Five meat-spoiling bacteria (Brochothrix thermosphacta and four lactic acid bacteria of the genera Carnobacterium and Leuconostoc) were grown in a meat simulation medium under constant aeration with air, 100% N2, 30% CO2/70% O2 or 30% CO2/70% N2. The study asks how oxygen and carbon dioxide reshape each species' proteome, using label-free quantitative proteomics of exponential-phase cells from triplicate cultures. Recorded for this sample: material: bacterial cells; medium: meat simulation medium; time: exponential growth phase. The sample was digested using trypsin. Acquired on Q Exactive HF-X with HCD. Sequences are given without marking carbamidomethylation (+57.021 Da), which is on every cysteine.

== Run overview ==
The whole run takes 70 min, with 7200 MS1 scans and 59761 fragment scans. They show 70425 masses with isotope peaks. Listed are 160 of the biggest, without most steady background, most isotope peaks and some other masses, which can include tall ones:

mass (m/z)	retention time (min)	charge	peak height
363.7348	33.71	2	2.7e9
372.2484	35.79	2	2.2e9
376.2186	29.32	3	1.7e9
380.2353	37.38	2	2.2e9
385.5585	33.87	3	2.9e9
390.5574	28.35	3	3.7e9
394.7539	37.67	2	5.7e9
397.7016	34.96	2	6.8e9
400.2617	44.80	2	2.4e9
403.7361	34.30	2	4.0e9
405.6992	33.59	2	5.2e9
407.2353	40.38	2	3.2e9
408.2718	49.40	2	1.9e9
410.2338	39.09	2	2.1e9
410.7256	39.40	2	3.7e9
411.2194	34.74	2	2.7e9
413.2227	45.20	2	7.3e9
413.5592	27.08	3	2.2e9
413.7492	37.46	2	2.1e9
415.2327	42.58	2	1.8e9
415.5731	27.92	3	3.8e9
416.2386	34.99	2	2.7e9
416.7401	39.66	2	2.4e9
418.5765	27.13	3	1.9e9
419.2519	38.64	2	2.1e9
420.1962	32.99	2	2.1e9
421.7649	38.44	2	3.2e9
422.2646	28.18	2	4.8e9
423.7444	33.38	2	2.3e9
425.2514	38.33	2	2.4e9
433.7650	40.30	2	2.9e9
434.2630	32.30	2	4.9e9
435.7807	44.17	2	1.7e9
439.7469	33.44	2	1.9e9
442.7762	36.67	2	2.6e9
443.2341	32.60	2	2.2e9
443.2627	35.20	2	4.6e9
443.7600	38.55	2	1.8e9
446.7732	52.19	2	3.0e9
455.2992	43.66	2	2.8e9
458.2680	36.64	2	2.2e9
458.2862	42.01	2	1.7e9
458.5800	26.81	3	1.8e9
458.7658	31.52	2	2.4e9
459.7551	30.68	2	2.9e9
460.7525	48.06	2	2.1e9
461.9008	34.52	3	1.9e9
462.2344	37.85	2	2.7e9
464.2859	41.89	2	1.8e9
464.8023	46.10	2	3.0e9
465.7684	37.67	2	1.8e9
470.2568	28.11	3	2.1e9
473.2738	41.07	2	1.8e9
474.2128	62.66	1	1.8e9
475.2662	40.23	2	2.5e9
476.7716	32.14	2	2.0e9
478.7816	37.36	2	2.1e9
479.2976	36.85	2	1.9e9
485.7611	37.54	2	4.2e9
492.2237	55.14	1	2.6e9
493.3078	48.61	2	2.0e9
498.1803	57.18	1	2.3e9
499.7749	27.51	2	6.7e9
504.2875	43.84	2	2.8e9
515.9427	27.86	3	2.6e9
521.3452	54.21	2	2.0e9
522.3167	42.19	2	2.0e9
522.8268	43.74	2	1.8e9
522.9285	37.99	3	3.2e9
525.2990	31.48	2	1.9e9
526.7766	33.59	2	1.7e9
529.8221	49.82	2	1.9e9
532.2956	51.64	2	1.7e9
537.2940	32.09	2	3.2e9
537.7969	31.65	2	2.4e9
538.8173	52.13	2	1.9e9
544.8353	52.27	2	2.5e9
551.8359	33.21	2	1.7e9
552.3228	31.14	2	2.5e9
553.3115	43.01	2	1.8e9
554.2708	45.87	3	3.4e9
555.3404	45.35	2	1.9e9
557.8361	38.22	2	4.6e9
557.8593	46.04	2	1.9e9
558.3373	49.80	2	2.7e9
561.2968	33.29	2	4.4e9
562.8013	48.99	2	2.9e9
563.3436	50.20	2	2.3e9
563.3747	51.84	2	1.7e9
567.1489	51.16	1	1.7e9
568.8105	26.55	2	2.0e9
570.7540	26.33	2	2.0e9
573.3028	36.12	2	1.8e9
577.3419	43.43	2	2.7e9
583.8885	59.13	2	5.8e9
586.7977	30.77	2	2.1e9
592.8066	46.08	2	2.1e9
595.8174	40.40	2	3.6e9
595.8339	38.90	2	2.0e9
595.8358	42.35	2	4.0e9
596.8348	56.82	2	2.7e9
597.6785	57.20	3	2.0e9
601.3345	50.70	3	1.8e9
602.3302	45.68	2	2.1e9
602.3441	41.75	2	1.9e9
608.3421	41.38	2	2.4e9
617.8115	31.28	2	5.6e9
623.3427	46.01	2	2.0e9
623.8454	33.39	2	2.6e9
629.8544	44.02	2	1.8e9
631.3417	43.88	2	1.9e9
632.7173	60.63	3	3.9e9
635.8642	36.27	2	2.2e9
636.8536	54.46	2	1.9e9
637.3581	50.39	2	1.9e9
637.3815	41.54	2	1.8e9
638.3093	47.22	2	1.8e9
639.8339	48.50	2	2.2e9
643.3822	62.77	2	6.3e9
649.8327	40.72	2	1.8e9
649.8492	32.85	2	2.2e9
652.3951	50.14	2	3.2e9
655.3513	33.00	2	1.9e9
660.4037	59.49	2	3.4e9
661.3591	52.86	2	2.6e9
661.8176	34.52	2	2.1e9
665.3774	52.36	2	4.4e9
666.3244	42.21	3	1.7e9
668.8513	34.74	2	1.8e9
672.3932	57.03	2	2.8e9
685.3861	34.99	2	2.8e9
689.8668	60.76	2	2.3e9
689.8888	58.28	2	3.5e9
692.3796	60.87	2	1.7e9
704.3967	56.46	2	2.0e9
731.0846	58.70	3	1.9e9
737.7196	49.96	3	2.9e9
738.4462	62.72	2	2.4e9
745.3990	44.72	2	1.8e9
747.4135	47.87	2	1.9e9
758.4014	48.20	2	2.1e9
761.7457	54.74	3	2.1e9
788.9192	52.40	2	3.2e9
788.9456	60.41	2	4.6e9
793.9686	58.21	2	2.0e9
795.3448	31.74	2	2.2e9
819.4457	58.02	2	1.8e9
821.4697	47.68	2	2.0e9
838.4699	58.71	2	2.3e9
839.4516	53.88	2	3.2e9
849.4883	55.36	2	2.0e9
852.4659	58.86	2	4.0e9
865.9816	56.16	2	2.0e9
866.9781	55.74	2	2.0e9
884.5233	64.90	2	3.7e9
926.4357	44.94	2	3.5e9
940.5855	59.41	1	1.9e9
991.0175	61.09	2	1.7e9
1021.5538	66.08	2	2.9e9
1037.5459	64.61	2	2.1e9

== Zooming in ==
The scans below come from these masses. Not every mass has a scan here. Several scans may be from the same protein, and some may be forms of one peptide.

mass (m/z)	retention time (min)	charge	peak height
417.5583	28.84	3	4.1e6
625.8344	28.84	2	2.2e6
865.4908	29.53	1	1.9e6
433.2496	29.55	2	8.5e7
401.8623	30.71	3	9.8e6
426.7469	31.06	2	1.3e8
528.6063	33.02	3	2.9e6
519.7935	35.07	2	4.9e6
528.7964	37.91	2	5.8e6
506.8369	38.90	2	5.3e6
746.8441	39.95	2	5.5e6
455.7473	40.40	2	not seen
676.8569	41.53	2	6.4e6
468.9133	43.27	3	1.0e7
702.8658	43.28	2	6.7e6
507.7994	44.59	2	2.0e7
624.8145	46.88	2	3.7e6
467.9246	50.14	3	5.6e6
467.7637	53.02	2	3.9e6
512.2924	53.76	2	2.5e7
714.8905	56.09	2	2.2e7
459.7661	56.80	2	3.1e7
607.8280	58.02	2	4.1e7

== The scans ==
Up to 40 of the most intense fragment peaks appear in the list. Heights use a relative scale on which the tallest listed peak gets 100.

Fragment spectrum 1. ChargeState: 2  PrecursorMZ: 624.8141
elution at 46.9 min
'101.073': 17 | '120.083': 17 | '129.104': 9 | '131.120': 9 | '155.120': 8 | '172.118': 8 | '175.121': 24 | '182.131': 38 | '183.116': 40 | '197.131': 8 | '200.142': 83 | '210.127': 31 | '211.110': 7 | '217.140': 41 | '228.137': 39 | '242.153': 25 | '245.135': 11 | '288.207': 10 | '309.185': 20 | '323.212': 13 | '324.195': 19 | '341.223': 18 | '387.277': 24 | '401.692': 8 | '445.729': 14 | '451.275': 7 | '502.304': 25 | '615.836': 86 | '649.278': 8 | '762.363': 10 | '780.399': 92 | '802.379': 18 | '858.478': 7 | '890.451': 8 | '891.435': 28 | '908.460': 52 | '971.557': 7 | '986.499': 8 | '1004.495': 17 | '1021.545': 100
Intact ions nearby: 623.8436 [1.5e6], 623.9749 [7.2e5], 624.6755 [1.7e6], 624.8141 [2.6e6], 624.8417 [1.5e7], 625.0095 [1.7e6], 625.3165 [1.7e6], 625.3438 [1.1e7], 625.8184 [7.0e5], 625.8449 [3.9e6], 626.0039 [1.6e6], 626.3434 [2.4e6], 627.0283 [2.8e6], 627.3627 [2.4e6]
Top hit: MIELIEDEEK
Conf.: fairly confident, 90%
Annotated peaks:
a2: 217.140
y8: 1004.495
b2: 245.135
y6: 762.363
y5: 649.278

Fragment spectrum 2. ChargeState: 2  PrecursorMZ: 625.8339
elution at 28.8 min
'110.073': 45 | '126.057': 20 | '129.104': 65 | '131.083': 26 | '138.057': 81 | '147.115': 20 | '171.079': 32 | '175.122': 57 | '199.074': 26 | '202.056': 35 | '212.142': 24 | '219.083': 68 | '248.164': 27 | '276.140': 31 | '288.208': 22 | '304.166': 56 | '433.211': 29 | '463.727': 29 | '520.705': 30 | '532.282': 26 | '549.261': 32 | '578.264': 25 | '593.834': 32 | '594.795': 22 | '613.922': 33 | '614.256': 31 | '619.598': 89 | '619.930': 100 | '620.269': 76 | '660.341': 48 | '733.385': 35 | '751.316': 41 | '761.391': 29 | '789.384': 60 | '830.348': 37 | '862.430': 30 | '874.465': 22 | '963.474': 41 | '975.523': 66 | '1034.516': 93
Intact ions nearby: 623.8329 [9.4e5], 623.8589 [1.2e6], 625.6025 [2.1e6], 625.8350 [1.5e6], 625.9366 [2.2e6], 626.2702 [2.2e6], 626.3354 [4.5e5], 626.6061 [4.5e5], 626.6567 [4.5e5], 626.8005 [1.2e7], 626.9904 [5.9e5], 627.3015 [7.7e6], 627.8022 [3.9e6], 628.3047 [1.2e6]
Top hit: M[Oxidation]KTINETEIR
Conf.: fairly confident, 90%
Annotated peaks:
y8: 975.523
y1: 175.122
b8: 963.474
precursor-CH4SO++: 593.834
b2: 276.140
y6: 761.391
b2-CH4SO: 212.142
y7: 874.465
y2: 288.208
Probable second peptide in the scan: AM[Oxidation]ATELAGEDTK (2+), giving y1 147.115, b2 219.083, y2 248.164, y5 549.261, y7 733.385, y8 862.430, y10 1034.516

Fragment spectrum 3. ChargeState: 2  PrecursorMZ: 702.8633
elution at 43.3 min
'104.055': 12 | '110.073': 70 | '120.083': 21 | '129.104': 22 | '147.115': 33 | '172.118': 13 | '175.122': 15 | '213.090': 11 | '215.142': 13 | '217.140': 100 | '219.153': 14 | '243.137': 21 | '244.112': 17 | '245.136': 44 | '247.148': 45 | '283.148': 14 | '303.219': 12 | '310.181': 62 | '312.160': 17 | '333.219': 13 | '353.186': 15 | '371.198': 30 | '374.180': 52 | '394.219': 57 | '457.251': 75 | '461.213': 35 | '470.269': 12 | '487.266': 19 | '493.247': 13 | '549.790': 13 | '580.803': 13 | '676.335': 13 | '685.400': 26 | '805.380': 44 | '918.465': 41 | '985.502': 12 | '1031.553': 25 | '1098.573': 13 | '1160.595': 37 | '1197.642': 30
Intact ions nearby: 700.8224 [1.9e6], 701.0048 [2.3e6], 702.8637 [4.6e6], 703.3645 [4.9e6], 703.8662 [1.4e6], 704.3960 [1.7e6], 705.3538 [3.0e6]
Compared with scan 1, the neutral mass is about 156.10 Da heavier. Shared peaks include that scan's b2. Moved by the same mass: that scan's y5 to 805.380 (y6 here), y6 to 918.465 (y7 here), y8 to 1160.595 (y9 here).
Top hit: MIELIEDEEKR
Conf.: confident, 99%
Annotated peaks:
a2: 217.140
b3: 374.180
b2: 245.136
y6: 805.380
y7: 918.465
y9: 1160.595
y8: 1031.553
b4: 487.266
y1: 175.122
y5: 676.335
y9++: 580.803
y2: 303.219
imm. M: 104.055

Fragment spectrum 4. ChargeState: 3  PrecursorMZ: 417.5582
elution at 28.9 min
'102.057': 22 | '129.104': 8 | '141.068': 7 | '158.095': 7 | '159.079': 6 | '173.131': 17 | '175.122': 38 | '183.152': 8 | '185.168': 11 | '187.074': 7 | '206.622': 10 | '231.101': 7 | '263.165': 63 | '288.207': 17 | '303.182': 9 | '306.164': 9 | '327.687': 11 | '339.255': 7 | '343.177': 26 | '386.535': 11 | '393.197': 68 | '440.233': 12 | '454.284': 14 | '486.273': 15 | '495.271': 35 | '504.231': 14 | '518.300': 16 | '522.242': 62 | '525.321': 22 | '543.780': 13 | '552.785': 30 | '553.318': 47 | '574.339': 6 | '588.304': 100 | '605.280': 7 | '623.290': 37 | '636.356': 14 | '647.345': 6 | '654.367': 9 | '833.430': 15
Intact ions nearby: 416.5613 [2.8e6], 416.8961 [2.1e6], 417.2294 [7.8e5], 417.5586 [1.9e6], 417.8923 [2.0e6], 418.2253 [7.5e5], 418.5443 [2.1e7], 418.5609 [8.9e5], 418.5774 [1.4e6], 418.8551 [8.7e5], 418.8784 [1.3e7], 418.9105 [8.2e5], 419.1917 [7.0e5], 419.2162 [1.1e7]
Top hit: M[Oxidation]KTINETEIR
Conf.: fairly confident, 90%
Annotated peaks:
y1: 175.122
y2: 288.207
y4: 518.300
y1-NH3: 158.095
y5: 647.345

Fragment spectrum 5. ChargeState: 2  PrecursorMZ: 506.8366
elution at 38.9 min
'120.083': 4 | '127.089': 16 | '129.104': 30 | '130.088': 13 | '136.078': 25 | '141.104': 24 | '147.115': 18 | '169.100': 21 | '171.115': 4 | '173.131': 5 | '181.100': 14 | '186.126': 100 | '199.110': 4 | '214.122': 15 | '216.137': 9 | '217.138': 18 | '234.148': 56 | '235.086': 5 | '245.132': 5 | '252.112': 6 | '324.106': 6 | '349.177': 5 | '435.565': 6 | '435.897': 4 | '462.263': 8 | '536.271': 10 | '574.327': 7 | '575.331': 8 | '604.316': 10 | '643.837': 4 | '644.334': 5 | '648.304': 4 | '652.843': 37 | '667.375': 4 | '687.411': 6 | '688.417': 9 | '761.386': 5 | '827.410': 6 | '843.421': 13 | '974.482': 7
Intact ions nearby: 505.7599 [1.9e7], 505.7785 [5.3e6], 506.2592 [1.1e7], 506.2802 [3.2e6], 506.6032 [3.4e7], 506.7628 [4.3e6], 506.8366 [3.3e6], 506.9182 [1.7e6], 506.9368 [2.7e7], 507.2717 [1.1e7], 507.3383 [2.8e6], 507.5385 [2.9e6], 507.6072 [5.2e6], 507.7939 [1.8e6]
Top hit: KANLNVLIK
Conf.: tentative, 60%
Annotated peaks:
y1: 147.115
y1-NH3: 130.088

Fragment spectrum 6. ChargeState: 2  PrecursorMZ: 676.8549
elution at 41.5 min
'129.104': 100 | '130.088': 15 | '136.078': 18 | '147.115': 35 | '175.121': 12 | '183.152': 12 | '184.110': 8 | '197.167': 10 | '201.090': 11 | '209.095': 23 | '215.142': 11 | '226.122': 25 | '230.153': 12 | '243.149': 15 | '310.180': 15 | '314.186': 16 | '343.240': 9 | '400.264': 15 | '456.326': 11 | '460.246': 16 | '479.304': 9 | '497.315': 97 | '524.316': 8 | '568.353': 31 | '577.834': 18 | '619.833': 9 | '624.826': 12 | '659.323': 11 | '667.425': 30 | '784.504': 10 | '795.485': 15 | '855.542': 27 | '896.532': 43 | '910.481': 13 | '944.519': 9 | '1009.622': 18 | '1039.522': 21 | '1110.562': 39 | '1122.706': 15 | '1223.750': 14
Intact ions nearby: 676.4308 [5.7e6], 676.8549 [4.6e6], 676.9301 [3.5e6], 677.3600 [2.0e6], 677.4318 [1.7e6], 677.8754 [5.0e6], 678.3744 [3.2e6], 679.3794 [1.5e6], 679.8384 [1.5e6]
Top hit: NKAEAWETLYK
Conf.: confident, 99%
Annotated peaks:
y1-H2O: 129.104
y9: 1110.562
y1: 147.115
b2-NH3: 226.122
y8: 1039.522
imm. Y: 136.078
b3: 314.186
y2: 310.180
b2: 243.149
y1-NH3: 130.088
y7: 910.481
y10++: 619.833
y4: 524.316
Probable second peptide in the scan: KTLLTQVAPPGVK (2+), giving b2 230.153, b3 343.240, y4 400.264, b4 456.326, y5 497.315, y6 568.353, y7 667.425, b7 784.504, y8 795.485, b8 855.542, y9 896.532, y10 1009.622, y11 1122.706, y12 1223.750

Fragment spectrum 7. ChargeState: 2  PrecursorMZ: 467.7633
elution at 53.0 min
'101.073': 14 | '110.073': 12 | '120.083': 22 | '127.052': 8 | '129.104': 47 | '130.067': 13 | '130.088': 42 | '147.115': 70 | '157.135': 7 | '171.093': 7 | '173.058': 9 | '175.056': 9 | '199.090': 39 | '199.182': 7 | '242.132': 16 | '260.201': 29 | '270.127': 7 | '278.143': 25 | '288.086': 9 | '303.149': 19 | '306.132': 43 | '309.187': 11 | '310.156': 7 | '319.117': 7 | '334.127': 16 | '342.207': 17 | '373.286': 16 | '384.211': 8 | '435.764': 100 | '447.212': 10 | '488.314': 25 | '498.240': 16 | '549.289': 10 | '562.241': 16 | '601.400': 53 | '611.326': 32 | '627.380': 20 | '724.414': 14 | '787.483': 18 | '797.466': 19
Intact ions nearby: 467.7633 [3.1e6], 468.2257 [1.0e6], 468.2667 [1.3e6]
Top hit: M[Oxidation]WIDIIK
Conf.: confident, 99%
Annotated peaks:
precursor-CH4SO++: 435.764
y1: 147.115
y5: 601.400
y1-H2O: 129.104
a2: 306.132
y1-NH3: 130.088
b5-CH4SO: 611.326
y2: 260.201
y4: 488.314
y6: 787.483
int IDI: 342.207
b4: 562.241
b2: 334.127
y3: 373.286
b4-CH4SO: 498.240
b6-CH4SO: 724.414
b3: 447.212
b2-CH4SO: 270.127

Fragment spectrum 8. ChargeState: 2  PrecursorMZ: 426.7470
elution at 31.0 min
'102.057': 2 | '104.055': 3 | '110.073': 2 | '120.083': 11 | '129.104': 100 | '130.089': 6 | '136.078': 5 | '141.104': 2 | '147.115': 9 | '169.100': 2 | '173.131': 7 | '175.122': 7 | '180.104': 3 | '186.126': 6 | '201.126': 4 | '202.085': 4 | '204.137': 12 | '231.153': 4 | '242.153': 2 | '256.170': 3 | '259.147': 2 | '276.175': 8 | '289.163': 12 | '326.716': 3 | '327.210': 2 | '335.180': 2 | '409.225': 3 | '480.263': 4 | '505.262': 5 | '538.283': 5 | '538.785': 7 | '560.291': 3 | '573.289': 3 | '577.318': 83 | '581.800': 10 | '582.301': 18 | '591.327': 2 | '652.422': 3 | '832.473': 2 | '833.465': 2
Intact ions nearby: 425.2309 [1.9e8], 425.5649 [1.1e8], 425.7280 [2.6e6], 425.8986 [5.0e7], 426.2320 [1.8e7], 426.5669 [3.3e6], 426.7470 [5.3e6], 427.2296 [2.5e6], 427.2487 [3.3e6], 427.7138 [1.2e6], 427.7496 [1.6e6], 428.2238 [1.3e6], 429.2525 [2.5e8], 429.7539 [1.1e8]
Top hit: FKPASFR
Conf.: leaning, 70%
Annotated peaks:
y5: 577.318
y5++: 289.163
imm. F: 120.083
b2: 276.175
y1: 175.122
y4: 480.263
y5-NH3: 560.291
y3: 409.225
b2-NH3: 259.147

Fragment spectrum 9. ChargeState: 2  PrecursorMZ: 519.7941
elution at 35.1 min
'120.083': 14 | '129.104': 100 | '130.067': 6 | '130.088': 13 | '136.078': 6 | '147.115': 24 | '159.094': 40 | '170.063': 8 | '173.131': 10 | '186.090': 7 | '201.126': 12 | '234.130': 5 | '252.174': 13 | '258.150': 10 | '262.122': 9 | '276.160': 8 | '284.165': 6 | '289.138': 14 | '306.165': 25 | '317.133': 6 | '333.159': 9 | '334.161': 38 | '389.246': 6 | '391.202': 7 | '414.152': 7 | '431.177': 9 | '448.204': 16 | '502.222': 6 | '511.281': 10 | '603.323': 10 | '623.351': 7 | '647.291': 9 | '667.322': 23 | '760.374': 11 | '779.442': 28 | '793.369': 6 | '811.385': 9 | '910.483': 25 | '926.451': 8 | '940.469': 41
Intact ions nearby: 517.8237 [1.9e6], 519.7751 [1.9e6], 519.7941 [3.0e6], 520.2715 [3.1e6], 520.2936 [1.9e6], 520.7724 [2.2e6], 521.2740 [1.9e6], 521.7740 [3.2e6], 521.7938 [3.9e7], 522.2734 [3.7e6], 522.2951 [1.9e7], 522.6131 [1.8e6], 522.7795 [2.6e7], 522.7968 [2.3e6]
Top hit: KMGVYALEK
Conf.: confident, 99%
Annotated peaks:
y1-H2O: 129.104
y7: 779.442
y8: 910.483
y1: 147.115
y1-NH3: 130.088
precursor-NH3++: 511.281
y2-H2O: 258.150
y2: 276.160
int GVYA: 391.202
y5: 623.351
imm. Y: 136.078
y3: 389.246

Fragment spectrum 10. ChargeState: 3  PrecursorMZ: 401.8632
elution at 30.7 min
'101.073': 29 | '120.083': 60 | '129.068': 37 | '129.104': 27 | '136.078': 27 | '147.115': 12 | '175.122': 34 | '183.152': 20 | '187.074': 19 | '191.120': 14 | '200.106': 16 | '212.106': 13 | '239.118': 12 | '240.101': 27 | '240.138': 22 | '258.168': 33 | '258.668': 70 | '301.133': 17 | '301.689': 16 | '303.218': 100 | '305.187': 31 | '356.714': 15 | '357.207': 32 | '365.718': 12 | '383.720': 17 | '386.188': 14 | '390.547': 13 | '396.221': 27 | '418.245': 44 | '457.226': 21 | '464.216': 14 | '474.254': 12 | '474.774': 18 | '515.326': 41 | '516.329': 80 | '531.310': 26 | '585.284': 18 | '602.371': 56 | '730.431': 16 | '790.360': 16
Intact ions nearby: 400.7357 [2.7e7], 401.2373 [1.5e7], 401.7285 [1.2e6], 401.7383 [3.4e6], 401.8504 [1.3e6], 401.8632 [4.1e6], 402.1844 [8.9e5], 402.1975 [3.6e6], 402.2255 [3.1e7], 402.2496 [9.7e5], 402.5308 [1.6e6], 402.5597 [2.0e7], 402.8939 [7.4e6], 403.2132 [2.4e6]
Top hit: IYHNEEWGR
Conf.: fairly confident, 90%
Annotated peaks:
y1: 175.122
imm. Y: 136.078
y6: 790.360
y7++: 464.216

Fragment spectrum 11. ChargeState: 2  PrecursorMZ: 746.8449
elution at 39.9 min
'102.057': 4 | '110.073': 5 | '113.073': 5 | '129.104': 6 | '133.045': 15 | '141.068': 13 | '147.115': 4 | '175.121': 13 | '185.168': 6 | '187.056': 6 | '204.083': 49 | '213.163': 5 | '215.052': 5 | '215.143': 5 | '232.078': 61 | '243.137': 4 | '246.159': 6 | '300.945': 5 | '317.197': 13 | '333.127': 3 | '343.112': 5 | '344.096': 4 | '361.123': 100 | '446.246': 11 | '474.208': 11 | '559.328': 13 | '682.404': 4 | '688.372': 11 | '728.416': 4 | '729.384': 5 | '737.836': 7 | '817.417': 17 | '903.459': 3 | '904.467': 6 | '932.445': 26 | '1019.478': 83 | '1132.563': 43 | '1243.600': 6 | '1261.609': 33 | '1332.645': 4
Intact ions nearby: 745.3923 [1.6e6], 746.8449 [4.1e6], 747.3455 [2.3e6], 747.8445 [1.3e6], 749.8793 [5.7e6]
Top hit: CAELSDEELEAAR
Conf.: confident, 99%
Annotated peaks:
b3: 361.123
y9: 1019.478
b2: 232.078
a2: 204.083
y10: 1132.563
y11: 1261.609
y8: 932.445
y7: 817.417
a1: 133.045
y3: 317.197
y5: 559.328
y1: 175.121
y6: 688.372
y4: 446.246
b4: 474.208
precursor-H2O++: 737.836
y2: 246.159
y11-H2O: 1243.600
int EL-CO: 215.143
b3-H2O: 343.112
imm. E: 102.057
int EL: 243.137
y12: 1332.645
a3: 333.127

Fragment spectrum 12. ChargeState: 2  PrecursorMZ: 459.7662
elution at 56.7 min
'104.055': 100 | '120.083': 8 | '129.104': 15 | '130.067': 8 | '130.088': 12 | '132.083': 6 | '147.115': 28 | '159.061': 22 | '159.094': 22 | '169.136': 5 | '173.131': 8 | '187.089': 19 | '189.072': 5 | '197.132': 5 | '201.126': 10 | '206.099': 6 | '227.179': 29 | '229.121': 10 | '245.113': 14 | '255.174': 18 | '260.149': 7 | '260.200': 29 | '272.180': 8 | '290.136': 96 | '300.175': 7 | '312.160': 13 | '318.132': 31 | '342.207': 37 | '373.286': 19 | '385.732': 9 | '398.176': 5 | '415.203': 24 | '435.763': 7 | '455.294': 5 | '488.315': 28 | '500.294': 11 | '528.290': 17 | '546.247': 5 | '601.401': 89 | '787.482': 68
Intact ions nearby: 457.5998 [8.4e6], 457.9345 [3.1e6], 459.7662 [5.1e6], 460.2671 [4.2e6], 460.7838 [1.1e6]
Against scan 7, this peptide measures about 15.99 Da lighter. Shared peaks include that scan's y1, y2, y3, y4, y5 and y6. Shifted by that mass: that scan's b2 to 318.132, b4 to 546.247.
Top hit: MWIDIIK
Conf.: confident, 99%
Annotated peaks:
imm. M: 104.055
a2: 290.136
y5: 601.401
y6: 787.482
int IDI: 342.207
b2: 318.132
y2: 260.200
int II: 227.179
y1: 147.115
y4: 488.315
int WID: 415.203
imm. W: 159.094
y3: 373.286
int WIDI: 528.290
y1-H2O: 129.104
y1-NH3: 130.088
int ID-CO: 201.126
int ID: 229.121
y6-NH3++: 385.732
int WI-CO: 272.180
int WI: 300.175
int IDII: 455.294
b4: 546.247

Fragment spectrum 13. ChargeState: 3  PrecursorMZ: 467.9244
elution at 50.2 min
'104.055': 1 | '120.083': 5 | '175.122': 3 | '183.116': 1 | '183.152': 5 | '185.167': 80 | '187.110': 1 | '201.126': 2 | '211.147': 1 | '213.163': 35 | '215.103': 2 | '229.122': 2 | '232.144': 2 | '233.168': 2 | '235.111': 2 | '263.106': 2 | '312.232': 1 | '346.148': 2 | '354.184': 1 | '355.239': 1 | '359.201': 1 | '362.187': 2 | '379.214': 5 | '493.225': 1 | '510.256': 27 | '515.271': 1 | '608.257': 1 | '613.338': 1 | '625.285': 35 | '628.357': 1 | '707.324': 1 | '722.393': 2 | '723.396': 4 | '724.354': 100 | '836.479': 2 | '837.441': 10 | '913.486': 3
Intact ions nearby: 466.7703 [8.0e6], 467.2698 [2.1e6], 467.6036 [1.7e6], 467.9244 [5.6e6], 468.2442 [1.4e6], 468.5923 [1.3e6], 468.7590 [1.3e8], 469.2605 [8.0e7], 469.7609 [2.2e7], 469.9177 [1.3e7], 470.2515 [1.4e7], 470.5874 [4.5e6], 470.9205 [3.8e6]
Top hit: IDFISNVSHELK
Conf.: fairly confident, 90%
Annotated peaks:
imm. F: 120.083
y8: 913.486
a2: 201.126
b2: 229.122
y5: 613.338

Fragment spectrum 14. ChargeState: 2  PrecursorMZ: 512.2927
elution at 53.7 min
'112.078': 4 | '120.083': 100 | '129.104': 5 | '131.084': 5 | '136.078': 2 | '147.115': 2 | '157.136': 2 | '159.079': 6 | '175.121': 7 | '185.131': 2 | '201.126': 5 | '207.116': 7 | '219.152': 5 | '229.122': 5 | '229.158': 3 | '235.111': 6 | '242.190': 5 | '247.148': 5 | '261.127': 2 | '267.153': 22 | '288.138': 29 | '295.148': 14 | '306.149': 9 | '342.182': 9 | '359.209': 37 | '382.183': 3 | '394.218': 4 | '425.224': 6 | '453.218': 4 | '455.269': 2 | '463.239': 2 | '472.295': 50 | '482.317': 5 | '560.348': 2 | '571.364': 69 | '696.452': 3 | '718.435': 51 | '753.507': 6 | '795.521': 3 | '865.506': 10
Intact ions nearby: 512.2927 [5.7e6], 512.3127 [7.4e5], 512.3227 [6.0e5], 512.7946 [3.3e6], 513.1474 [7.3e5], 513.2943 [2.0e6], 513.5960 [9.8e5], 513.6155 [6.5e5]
Top hit: ASFFVLPSR
Conf.: confident, 99%
Annotated peaks:
imm. F: 120.083
y5: 571.364
y6: 718.435
y4: 472.295
y3: 359.209
b3-H2O: 288.138
int FF-CO: 267.153
int FF: 295.148
y7: 865.506
y3-NH3: 342.182
b3: 306.149
int SF-CO: 207.116
y1: 175.121
int SF: 235.111
b2: 159.079
a4: 425.224
a2: 131.084
int FV: 247.148
int FV-CO: 219.152
b4: 453.218
int FFV: 394.218
int SFF: 382.183
y4-NH3: 455.269

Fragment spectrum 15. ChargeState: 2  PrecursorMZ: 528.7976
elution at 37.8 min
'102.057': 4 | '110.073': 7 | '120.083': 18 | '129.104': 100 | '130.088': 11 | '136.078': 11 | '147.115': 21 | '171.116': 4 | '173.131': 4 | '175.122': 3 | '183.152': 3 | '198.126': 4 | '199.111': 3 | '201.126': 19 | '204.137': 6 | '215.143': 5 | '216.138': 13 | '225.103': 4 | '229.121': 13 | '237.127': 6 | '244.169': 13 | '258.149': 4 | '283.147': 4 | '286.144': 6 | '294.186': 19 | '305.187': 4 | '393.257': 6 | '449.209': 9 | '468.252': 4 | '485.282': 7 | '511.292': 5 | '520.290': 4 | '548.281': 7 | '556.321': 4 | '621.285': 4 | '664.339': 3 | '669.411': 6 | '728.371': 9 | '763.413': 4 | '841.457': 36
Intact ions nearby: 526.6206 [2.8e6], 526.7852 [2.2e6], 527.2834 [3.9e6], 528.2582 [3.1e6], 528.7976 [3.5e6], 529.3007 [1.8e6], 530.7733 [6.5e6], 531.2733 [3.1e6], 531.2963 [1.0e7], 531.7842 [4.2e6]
Top hit: SKGDIYVFK
Conf.: confident, 99%
Annotated peaks:
y1-H2O: 129.104
y7: 841.457
y1: 147.115
y2: 294.186
imm. F: 120.083
b2: 216.138
y1-NH3: 130.088
imm. Y: 136.078
int GDIY: 449.209
y8++: 485.282
y3: 393.257
y5: 669.411
int GDI: 286.144
y4: 556.321
b2-H2O: 198.126
precursor-NH3++: 520.290
b7: 763.413
b6: 664.339
b2-NH3: 199.111

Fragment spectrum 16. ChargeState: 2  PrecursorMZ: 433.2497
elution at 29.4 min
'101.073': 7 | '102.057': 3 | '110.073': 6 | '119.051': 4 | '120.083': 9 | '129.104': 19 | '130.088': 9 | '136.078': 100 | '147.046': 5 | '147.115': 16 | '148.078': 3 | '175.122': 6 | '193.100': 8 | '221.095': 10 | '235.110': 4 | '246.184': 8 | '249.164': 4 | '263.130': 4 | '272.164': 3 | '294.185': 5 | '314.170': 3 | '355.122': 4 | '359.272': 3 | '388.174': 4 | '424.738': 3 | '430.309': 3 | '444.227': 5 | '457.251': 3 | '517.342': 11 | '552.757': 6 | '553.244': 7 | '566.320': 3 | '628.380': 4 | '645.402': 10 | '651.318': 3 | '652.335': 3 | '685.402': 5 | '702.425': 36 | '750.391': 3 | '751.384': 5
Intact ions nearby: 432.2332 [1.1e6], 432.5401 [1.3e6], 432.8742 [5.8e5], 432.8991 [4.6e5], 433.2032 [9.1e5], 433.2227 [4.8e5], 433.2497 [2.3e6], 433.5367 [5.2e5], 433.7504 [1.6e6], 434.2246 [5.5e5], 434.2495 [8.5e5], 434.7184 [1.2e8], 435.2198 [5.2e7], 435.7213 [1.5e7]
Top hit: YGQSAIVK
Conf.: confident, 99%
Annotated peaks:
imm. Y: 136.078
y7: 702.425
y1-H2O: 129.104
y1: 147.115
y5: 517.342
y6: 645.402
b2: 221.095
y1-NH3: 130.088
a2: 193.100
y2: 246.184
imm. Q: 101.073
y7-NH3: 685.402
y6-NH3: 628.380
precursor-NH3++: 424.738
int SAI: 272.164
y3: 359.272
y4: 430.309

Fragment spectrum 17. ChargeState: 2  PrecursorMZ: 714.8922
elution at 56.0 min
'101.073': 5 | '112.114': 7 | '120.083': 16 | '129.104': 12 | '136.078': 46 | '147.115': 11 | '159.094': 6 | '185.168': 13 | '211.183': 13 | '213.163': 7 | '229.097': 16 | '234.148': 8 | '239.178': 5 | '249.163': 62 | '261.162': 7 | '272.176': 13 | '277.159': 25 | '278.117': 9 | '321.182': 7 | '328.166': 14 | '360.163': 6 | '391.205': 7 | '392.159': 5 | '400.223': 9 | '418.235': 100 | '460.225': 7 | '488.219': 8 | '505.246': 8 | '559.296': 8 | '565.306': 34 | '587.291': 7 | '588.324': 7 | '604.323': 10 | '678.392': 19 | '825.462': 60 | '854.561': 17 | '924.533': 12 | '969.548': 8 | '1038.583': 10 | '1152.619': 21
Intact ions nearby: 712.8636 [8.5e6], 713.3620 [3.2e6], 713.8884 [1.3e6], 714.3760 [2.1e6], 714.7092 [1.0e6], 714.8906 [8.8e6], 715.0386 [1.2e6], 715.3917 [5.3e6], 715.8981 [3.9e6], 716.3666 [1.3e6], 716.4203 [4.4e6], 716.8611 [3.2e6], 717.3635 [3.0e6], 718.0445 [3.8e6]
Top hit: LYNNVFLFPSSK
Conf.: confident, 99%
Annotated peaks:
y4: 418.235
a2: 249.163
y7: 825.462
imm. Y: 136.078
y5: 565.306
b2: 277.159
y10: 1152.619
y6: 678.392
imm. F: 120.083
int NN: 229.097
int NNV: 328.166
y8: 924.533
y1-H2O: 129.104
y1: 147.115
b5: 604.323
y9: 1038.583
int YN: 278.117
y4-H2O: 400.223
y2: 234.148
b4: 505.246
b4-NH3: 488.219
b3: 391.205
b5-NH3: 587.291
int FL: 261.162
y3: 321.182
int YNN: 392.159

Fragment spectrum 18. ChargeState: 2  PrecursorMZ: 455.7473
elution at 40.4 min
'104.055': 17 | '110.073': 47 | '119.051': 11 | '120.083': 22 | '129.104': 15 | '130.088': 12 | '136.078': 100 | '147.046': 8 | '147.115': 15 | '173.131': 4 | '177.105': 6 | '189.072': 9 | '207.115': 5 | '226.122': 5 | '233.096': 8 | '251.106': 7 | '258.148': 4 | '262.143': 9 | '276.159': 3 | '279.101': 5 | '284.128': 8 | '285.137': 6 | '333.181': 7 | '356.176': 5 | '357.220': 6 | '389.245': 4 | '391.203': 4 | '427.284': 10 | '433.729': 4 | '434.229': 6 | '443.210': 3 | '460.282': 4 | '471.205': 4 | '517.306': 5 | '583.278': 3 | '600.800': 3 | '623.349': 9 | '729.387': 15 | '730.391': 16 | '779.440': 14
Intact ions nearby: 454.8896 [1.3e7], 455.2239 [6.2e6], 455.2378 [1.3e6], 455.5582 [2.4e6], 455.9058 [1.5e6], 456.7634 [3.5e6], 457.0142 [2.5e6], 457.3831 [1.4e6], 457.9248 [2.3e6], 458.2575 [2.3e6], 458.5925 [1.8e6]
Against scan 9, this peptide measures about 128.09 Da lighter. The peaks in common include that scan's y1, y2, y3, y5 and y7.
Top hit: MGVYALEK
Conf.: confident, 99%
Annotated peaks:
imm. Y: 136.078
imm. M: 104.055
y1: 147.115
y1-H2O: 129.104
y7: 779.440
y1-NH3: 130.088
b2: 189.072
y5: 623.349
y4: 460.282
int GVYA: 391.203
y3: 389.245
y2-H2O: 258.148
y2: 276.159

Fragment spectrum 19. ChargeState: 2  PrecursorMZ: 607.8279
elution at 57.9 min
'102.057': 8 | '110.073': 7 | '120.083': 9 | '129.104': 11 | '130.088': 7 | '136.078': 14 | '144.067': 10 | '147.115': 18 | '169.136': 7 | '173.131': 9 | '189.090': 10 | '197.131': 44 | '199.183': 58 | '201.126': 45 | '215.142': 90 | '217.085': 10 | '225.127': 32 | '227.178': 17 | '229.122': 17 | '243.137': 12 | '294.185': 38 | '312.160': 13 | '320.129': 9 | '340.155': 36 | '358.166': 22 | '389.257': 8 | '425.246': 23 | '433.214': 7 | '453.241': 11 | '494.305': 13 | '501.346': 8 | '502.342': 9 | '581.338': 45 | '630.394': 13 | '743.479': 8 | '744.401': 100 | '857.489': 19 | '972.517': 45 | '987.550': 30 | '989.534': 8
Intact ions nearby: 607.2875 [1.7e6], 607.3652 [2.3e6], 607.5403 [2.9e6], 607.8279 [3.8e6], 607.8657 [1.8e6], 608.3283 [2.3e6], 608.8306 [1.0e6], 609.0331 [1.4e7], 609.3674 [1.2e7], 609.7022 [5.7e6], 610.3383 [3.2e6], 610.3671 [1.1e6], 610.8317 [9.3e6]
Top hit: ELDIYSSIFK
Conf.: confident, 99%
Annotated peaks:
y6: 744.401
a2: 215.142
y8: 972.517
y5: 581.338
int SI: 201.126
y2: 294.185
b3-H2O: 340.155
b2-H2O: 225.127
b3: 358.166
y7: 857.489
y1: 147.115
int LD: 229.122
imm. Y: 136.078
y4: 494.305
b2: 243.137
y1-H2O: 129.104
b4-H2O: 453.241
imm. F: 120.083
int SI-CO: 173.131
y3-H2O: 389.257
a1: 102.057
y1-NH3: 130.088

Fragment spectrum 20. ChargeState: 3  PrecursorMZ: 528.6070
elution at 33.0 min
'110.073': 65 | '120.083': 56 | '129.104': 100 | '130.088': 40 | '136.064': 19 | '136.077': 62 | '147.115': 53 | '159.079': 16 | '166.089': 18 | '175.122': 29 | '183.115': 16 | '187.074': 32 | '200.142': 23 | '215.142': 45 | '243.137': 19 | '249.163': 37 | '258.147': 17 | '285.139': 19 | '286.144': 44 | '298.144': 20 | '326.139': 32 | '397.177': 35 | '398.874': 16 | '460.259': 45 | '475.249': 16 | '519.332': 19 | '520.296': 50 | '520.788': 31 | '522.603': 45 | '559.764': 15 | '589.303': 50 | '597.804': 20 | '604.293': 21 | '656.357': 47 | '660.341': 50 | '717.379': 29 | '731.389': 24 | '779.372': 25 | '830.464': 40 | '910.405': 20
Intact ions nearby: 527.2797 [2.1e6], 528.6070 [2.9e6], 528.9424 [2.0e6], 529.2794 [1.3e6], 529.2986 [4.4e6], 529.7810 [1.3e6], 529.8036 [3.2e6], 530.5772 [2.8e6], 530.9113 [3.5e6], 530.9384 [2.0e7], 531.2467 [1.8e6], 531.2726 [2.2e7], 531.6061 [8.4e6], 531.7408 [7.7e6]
Top hit: ELFHSANEHALSTK
Conf.: tentative, 60%
Annotated peaks:
imm. H: 110.073
imm. F: 120.083
y1: 147.115
a2: 215.142
precursor-H2O+++: 522.603
y1-NH3: 130.088
b8-H2O: 910.405
y11++: 597.804
b2: 243.137
b10-H2O++: 559.764

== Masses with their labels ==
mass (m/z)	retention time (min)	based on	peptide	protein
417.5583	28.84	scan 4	M[Oxidation]KTINETEIR	yneP
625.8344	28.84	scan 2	M[Oxidation]KTINETEIR	yneP
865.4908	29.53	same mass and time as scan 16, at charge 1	YGQSAIVK	yneP
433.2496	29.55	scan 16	YGQSAIVK	yneP
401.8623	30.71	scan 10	IYHNEEWGR	tag
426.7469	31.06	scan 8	FKPASFR (uncertain)	yneP, if the peptide is right
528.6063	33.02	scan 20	ELFHSANEHALSTK (uncertain)	histidine kinase (A0A1D2KP12), if the peptide is right
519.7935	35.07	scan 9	KMGVYALEK	Glycosyltransferase family 4 protein (A0A1D2KXV3)
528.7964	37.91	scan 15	SKGDIYVFK	histidine kinase (A0A1D2KP12)
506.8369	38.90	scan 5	KANLNVLIK (uncertain)	Glycerophosphodiester phosphodiesterase (A0A1D2K7A2), if the peptide is right
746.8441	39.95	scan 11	CAELSDEELEAAR	tag
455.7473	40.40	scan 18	MGVYALEK	Glycosyltransferase family 4 protein (A0A1D2KXV3)
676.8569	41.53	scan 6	NKAEAWETLYK	Glycerophosphodiester phosphodiesterase (A0A1D2K7A2)
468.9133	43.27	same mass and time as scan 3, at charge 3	MIELIEDEEKR	Glycosyltransferase family 4 protein (A0A1D2KXV3)
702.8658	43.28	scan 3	MIELIEDEEKR	Glycosyltransferase family 4 protein (A0A1D2KXV3)
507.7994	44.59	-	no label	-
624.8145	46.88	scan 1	MIELIEDEEK	Glycosyltransferase family 4 protein (A0A1D2KXV3)
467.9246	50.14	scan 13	IDFISNVSHELK	histidine kinase (A0A1D2KP12)
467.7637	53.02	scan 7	M[Oxidation]WIDIIK	Glycosyltransferase family 4 protein (A0A1D2KXV3)
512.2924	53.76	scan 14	ASFFVLPSR	Glycosyltransferase family 4 protein (A0A1D2KXV3)
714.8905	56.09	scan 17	LYNNVFLFPSSK	Glycosyltransferase family 4 protein (A0A1D2KXV3)
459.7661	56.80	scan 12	MWIDIIK	Glycosyltransferase family 4 protein (A0A1D2KXV3)
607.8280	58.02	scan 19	ELDIYSSIFK	Glycosyltransferase family 4 protein (A0A1D2KXV3)

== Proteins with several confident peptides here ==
- Scans 1, 3, 7, 9, 12, 14, 17, 18 and 19: 8 peptides of Glycosyltransferase family 4 protein (CNY62_02900, A0A1D2KXV3). These scans cover residues 174-183, 262-273, 282-290, 341-351, 353-361 and 373-379 of its 383 residues.
- Scans 2, 4 and 16: 2 peptides of Acyl-CoA thioesterase (yneP, A0A1D2KRE0). These scans cover residues 1-10 and 71-78 of its 140 residues. Scan 8 may belong here too.
- Scans 10 and 11: 2 peptides of 3-methyl-adenine DNA glycosylase I, constitutive (tag, A0A1D2K642). These scans cover residues 15-23 and 69-81 of its 188 residues.
- Scans 13 and 15: 2 peptides of histidine kinase (CNY62_09750, A0A1D2KP12). These scans cover residues 151-159 and 365-376 of its 603 residues. Scan 20 may belong here too.